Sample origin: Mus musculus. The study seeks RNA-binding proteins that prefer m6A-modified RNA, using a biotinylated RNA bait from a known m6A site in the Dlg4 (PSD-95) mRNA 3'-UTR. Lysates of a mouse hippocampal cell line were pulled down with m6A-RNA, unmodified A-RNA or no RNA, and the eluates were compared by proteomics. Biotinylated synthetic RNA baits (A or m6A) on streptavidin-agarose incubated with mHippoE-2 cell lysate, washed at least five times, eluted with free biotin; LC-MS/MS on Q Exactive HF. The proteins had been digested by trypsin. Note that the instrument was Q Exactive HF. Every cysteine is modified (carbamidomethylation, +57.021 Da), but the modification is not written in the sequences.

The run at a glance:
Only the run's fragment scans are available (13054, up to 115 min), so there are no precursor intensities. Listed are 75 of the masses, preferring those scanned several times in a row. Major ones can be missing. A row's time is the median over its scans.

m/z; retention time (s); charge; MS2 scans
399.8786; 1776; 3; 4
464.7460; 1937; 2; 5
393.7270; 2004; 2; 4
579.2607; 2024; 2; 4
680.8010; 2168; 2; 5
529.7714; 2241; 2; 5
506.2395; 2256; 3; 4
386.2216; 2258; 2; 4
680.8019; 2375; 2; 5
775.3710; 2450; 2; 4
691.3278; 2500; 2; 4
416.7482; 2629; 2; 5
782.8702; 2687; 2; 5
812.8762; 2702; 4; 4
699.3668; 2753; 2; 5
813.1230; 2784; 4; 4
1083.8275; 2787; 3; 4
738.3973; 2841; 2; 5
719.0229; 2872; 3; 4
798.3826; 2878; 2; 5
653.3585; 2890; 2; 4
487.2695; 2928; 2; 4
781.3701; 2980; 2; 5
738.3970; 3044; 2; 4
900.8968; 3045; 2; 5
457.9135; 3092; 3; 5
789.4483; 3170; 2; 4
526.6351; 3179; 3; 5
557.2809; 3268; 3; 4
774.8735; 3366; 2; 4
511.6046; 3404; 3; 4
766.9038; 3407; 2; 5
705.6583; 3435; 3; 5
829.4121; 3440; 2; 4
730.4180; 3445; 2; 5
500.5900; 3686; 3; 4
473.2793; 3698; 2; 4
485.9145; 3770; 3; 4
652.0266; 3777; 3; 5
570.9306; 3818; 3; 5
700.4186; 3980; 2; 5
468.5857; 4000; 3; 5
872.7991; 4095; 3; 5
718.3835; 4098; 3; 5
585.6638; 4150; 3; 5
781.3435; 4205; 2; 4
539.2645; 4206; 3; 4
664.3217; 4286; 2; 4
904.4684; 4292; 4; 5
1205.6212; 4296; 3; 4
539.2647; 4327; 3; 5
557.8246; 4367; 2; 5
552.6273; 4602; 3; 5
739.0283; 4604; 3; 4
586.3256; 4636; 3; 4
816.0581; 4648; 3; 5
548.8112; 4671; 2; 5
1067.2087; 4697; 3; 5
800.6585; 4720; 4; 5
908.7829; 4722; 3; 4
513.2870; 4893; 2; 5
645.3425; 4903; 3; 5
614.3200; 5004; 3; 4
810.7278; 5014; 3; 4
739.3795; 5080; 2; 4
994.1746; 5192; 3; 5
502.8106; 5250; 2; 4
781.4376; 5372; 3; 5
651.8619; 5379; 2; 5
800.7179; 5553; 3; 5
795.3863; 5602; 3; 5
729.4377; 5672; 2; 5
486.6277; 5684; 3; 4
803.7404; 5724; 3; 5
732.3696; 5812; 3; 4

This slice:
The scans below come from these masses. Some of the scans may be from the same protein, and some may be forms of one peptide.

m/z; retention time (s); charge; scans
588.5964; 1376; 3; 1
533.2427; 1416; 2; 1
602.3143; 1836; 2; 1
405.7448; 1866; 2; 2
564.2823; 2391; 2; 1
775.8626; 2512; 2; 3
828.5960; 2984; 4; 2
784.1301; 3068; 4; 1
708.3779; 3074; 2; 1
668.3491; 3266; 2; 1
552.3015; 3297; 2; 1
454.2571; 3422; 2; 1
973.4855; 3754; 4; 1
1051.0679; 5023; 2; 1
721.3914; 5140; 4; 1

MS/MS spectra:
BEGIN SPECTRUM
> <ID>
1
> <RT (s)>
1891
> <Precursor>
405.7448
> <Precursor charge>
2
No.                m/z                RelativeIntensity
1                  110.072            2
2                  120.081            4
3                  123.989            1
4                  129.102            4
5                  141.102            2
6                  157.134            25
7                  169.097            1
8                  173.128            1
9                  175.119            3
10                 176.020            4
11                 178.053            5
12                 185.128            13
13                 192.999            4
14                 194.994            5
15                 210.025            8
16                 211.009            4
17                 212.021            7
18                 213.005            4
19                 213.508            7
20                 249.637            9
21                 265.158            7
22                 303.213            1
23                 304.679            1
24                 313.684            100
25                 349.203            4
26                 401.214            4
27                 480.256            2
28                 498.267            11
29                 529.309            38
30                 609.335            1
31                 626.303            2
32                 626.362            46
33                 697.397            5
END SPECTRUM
Peaks accounted for: -
Hits: unidentified

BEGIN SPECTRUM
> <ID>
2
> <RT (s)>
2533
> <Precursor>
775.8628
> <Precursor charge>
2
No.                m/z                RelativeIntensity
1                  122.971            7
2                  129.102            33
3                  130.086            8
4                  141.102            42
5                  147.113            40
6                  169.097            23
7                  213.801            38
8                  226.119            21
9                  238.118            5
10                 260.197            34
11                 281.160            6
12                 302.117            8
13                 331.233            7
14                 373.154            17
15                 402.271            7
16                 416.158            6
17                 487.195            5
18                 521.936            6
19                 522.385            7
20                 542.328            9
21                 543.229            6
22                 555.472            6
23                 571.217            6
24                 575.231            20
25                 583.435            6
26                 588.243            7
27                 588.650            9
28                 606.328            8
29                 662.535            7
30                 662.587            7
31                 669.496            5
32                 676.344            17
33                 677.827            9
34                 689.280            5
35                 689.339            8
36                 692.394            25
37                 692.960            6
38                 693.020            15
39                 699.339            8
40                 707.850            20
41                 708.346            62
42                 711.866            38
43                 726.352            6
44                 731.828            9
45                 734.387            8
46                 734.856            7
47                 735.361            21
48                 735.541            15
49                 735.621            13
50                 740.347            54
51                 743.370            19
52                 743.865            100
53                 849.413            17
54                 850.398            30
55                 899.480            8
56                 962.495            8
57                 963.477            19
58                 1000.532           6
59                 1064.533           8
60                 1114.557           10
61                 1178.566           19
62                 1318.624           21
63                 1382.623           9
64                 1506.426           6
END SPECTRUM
Peaks accounted for: -
Hits: none found

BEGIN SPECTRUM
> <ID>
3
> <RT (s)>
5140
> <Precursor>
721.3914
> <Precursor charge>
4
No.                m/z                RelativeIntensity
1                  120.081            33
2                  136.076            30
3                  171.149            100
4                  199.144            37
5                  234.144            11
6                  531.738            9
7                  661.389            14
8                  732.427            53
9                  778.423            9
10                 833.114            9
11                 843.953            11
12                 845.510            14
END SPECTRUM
Peaks accounted for:
234.144  y2 +SK
661.389  y6
732.427  y7 +A
845.510  y8 +L
843.953  y16++
778.423  y22+++
199.144  b2 +VV
171.149  a2
120.081  immonium F
136.076  immonium Y
Hits:
* VVTSYPNAVHKPPSGIENFLASLNLSK (0.90)

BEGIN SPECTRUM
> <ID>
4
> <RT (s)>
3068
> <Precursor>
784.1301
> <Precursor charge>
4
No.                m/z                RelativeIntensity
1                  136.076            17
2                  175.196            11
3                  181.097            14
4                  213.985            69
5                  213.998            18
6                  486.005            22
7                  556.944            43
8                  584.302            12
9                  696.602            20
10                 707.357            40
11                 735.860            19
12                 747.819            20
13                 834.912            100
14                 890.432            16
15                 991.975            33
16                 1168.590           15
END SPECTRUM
Peaks accounted for:
707.357  y7
1168.590  y12
735.860  y15++ +TNS
834.912  y17++ +PT
556.944  y17+++
991.975  y21++
890.432  y18-H2O++
584.302  b6-H2O
136.076  immonium Y
Hits:
* NSLSSLPTYSTGGAEPTTNSPGGHLPSHGPGR (0.60)
* another sequence or form (0.40)

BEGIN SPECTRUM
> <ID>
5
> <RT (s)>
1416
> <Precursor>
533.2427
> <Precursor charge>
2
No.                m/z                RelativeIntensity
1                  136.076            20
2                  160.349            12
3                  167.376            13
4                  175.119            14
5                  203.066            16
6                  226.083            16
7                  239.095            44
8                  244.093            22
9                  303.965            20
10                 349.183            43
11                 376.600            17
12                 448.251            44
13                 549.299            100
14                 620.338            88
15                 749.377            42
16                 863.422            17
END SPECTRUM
Peaks accounted for:
175.119  y1 +R
349.183  y3 +SS
448.251  y4 +V
549.299  y5 +T
620.338  y6 +A
749.377  y7 +E
863.422  y8 +N
203.066  b2 +SD
226.083  int. NE-H2O
244.093  int. NE
Hits:
* SDNEATVSSR (0.99)

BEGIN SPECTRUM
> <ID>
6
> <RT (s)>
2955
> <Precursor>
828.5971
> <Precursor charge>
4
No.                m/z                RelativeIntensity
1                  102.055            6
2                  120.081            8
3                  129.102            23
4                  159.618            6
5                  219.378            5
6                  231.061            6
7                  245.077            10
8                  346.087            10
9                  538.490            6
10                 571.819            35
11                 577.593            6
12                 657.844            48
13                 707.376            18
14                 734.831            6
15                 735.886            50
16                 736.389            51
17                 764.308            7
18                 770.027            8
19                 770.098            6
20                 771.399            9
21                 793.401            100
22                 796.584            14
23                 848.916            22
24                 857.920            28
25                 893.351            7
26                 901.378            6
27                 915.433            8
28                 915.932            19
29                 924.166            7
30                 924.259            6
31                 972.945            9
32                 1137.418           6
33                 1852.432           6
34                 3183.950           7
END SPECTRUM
Peaks accounted for: -
Hits: none found

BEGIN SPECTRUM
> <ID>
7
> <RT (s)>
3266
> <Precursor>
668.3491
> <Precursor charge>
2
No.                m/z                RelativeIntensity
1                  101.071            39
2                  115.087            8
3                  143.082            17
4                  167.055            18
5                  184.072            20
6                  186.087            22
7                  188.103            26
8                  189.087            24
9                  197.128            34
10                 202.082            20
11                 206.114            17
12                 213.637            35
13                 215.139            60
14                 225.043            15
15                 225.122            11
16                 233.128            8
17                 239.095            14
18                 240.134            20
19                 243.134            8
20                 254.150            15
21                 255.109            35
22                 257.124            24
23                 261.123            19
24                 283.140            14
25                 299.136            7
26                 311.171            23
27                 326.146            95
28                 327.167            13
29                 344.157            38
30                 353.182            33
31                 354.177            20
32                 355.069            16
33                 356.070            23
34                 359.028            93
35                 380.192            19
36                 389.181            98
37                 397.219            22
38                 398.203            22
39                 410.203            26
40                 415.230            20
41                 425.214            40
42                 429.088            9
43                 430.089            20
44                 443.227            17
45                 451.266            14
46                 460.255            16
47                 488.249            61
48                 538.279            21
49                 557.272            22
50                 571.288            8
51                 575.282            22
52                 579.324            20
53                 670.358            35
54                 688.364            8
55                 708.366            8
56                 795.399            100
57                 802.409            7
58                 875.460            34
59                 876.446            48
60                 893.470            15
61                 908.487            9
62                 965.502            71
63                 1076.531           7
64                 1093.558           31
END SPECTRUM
Peaks accounted for:
451.266  y3 +YLR
579.324  y4 +Q
708.366  y5 +E
795.399  y6 +S
398.203  y6++
908.487  y7 +I
965.502  y8 +G
1093.558  y9 +Q
243.134  b2 +EI
1076.531  y9-NH3
538.279  y9-H2O++
225.122  b2-H2O
353.182  b3-H2O
410.203  b4-H2O
215.139  a2
101.071  immonium Q
Hits:
* EIQGISEQYLR (0.99)

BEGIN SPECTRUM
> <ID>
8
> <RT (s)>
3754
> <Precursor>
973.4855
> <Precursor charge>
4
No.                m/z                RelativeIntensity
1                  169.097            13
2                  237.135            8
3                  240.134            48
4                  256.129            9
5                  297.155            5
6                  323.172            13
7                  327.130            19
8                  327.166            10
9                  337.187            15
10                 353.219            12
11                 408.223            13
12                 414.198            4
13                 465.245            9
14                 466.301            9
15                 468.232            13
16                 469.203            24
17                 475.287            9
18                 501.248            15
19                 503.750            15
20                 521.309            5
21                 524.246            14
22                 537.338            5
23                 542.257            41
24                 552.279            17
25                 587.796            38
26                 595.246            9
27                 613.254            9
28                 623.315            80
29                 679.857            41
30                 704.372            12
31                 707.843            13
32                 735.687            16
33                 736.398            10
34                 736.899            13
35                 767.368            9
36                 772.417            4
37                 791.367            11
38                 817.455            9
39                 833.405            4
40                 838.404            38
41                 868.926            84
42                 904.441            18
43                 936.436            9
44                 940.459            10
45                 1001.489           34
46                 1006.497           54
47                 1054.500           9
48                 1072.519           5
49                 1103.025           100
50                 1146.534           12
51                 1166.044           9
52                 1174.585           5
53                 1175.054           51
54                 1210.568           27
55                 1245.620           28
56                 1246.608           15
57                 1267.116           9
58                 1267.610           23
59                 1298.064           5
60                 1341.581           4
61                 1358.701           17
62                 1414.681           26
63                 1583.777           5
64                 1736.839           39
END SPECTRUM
Peaks accounted for: -
Hits: none found

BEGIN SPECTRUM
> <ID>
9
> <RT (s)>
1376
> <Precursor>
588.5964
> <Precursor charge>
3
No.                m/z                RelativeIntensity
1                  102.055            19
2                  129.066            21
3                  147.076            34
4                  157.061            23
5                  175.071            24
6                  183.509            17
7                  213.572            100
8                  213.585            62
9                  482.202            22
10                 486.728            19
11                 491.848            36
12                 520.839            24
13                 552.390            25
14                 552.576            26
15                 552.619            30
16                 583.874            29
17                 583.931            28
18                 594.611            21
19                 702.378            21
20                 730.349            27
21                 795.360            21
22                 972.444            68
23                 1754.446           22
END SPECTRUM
Peaks accounted for:
730.349  y7
972.444  y10 +GGQ
486.728  y10++
795.360  y17++
175.071  b2 +SS
157.061  b2-H2O
147.076  a2
102.055  immonium E
Hits:
* SSSSAGSEVGGQSTGSNHK (0.60)
* another sequence or form (0.40)

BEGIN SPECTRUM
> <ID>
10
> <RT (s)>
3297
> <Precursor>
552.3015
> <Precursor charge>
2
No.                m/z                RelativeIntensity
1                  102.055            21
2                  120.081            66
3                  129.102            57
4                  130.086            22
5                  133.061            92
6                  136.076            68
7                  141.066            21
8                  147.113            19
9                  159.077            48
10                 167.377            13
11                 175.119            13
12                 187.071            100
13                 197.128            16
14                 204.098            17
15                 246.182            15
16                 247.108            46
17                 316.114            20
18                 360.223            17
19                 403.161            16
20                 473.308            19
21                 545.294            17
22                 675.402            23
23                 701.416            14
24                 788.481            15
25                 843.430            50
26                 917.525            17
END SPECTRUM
Peaks accounted for:
147.113  y1 +K
675.402  y6
788.481  y7 +L
917.525  y8 +E
187.071  b2 +GE
316.114  b3 +E
129.102  y1-H2O
130.086  y1-NH3
545.294  y5-NH3
159.077  a2
102.055  immonium E
Hits:
* GEELLQSLSK (0.90)

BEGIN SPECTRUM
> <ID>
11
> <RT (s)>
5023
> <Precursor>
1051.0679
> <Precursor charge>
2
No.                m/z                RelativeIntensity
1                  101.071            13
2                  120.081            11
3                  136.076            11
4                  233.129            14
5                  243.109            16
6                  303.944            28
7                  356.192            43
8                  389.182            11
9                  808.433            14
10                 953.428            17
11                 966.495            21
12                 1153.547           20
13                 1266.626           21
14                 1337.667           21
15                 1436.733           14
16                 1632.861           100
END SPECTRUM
Peaks accounted for:
953.428  y9
1153.547  y11 +SL
1266.626  y12 +I
1337.667  y13 +A
1436.733  y14 +V
1632.861  y16 +PV
356.192  b4
243.109  int. GGQ
101.071  immonium Q
136.076  immonium Y
Hits:
* LGGQLPVVAISLSEYPSSGAR (0.90)

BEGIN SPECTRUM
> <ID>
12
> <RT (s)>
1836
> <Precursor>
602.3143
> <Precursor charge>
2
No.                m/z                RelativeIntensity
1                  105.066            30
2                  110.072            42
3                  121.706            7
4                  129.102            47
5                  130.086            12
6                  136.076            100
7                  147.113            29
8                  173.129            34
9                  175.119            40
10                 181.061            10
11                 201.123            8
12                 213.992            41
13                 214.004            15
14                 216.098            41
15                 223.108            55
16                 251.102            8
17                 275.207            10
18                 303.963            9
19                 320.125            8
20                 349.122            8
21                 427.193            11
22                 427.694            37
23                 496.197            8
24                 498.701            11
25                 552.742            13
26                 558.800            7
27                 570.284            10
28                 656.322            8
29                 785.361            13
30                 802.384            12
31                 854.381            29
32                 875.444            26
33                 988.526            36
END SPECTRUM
Peaks accounted for:
147.113  y1 +K
275.207  y2 +K
875.444  y7
988.526  y8 +L
558.800  y9++ +Q
216.098  b2 +SQ
129.102  y1-H2O
130.086  y1-NH3
Hits:
* SQLDEENLKK (0.99)

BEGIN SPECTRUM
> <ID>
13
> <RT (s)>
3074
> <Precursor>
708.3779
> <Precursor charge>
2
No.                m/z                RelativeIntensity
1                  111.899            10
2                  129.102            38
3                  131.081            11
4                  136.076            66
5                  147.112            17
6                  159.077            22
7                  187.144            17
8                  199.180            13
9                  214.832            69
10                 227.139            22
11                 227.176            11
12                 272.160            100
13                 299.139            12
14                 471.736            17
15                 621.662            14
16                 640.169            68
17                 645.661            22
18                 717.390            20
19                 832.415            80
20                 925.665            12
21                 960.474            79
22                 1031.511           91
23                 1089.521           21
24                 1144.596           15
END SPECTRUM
Peaks accounted for:
717.390  y7
832.415  y8 +N[Deamidated]
960.474  y9 +Q
159.077  b2 +SA
272.160  b3 +L
1031.511  b11
1144.596  b12 +L
471.736  y9-H2O++
131.081  a2
199.180  int. LL-CO
227.176  int. LL
Hits:
* SALLAQN[Deamidated]GTSSLPR (0.99)

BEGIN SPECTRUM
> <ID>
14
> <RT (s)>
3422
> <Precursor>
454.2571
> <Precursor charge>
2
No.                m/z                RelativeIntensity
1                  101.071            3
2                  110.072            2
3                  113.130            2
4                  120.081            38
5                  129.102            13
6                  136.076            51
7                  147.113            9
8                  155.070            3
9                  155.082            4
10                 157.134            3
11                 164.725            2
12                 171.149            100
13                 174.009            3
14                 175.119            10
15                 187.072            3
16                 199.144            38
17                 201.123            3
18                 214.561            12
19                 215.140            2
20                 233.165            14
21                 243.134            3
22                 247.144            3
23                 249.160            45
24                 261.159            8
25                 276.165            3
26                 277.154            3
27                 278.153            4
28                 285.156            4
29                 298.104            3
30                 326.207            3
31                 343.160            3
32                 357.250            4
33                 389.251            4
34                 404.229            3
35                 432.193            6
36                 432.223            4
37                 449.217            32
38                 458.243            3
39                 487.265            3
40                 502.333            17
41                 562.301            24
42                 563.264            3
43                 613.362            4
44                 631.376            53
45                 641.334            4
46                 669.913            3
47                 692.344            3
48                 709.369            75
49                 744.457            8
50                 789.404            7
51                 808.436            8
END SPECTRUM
Peaks accounted for:
147.113  y1 +K
278.153  y2 +M
449.217  y4 +GN
562.301  y5 +L
709.369  y6 +F
808.436  y7 +V
199.144  b2 +VV
129.102  y1-H2O
432.193  y4-NH3
692.344  y6-NH3
171.149  a2
233.165  int. FL-CO
247.144  int. VF
261.159  int. FL
285.156  int. LGN
432.223  int. FLGN
120.081  immonium F
Hits:
* VVFLGNMK (0.99)

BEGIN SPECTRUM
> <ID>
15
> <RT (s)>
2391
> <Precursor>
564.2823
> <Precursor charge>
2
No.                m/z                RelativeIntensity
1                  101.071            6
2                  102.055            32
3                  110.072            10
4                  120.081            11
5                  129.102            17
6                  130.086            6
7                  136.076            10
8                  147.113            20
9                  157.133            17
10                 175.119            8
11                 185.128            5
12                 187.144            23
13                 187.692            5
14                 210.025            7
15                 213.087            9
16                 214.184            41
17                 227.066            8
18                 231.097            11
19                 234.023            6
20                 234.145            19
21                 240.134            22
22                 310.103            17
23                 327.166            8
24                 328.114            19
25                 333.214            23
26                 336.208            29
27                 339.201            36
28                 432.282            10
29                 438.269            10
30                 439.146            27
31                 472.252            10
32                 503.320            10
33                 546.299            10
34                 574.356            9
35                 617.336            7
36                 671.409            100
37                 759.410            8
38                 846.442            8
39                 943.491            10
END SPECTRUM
Peaks accounted for:
147.113  y1 +K
234.145  y2 +S
333.214  y3 +V
432.282  y4 +V
503.320  y5 +A
574.356  y6 +A
671.409  y7 +P
336.208  y7++
227.066  b2 +[Gln->pyro-Glu]-QD
328.114  b3 +T
129.102  y1-H2O
130.086  y1-NH3
310.103  b3-H2O
439.146  b4-H2O
213.087  int. TE-H2O
231.097  int. TE
240.134  int. PAA
339.201  int. PAAV
438.269  int. PAAVV
101.071  immonium Q
102.055  immonium E
Hits:
* [Gln->pyro-Glu]-QDTEPAAVVSK (0.99)

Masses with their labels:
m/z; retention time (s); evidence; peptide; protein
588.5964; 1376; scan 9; SSSSAGSEVGGQSTGSNHK (uncertain); Tnrc6b, if the peptide is right
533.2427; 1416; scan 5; SDNEATVSSR; Xrn1
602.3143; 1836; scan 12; SQLDEENLKK; Sik3
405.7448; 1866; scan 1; no label; -
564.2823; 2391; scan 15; [Gln->pyro-Glu]-QDTEPAAVVSK; Rnaseh1
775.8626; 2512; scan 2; no label; -
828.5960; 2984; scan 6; no label; -
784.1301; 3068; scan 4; NSLSSLPTYSTGGAEPTTNSPGGHLPSHGPGR (uncertain); Lzts2, if the peptide is right
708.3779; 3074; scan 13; SALLAQN[Deamidated]GTSSLPR; Phldb1
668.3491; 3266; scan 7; EIQGISEQYLR; Xrn1
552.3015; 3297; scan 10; GEELLQSLSK; Gcn1
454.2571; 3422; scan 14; VVFLGNMK; Coro2b
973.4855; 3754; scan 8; no label; -
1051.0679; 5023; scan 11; LGGQLPVVAISLSEYPSSGAR; Phldb1
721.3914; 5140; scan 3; VVTSYPNAVHKPPSGIENFLASLNLSK; Xrn1

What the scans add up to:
- Scans 3, 5 and 7: 3 peptides of 5'-3' exoribonuclease 1 (Xrn1, P97789). These scans cover residues 773-783, 1337-1363 and 1415-1424 of its 1719 residues.
- Scans 11 and 13: 2 peptides of Pleckstrin homology-like domain family B member 1 (Phldb1, Q6PDH0). These scans cover residues 353-373 and 1012-1025 of its 1371 residues.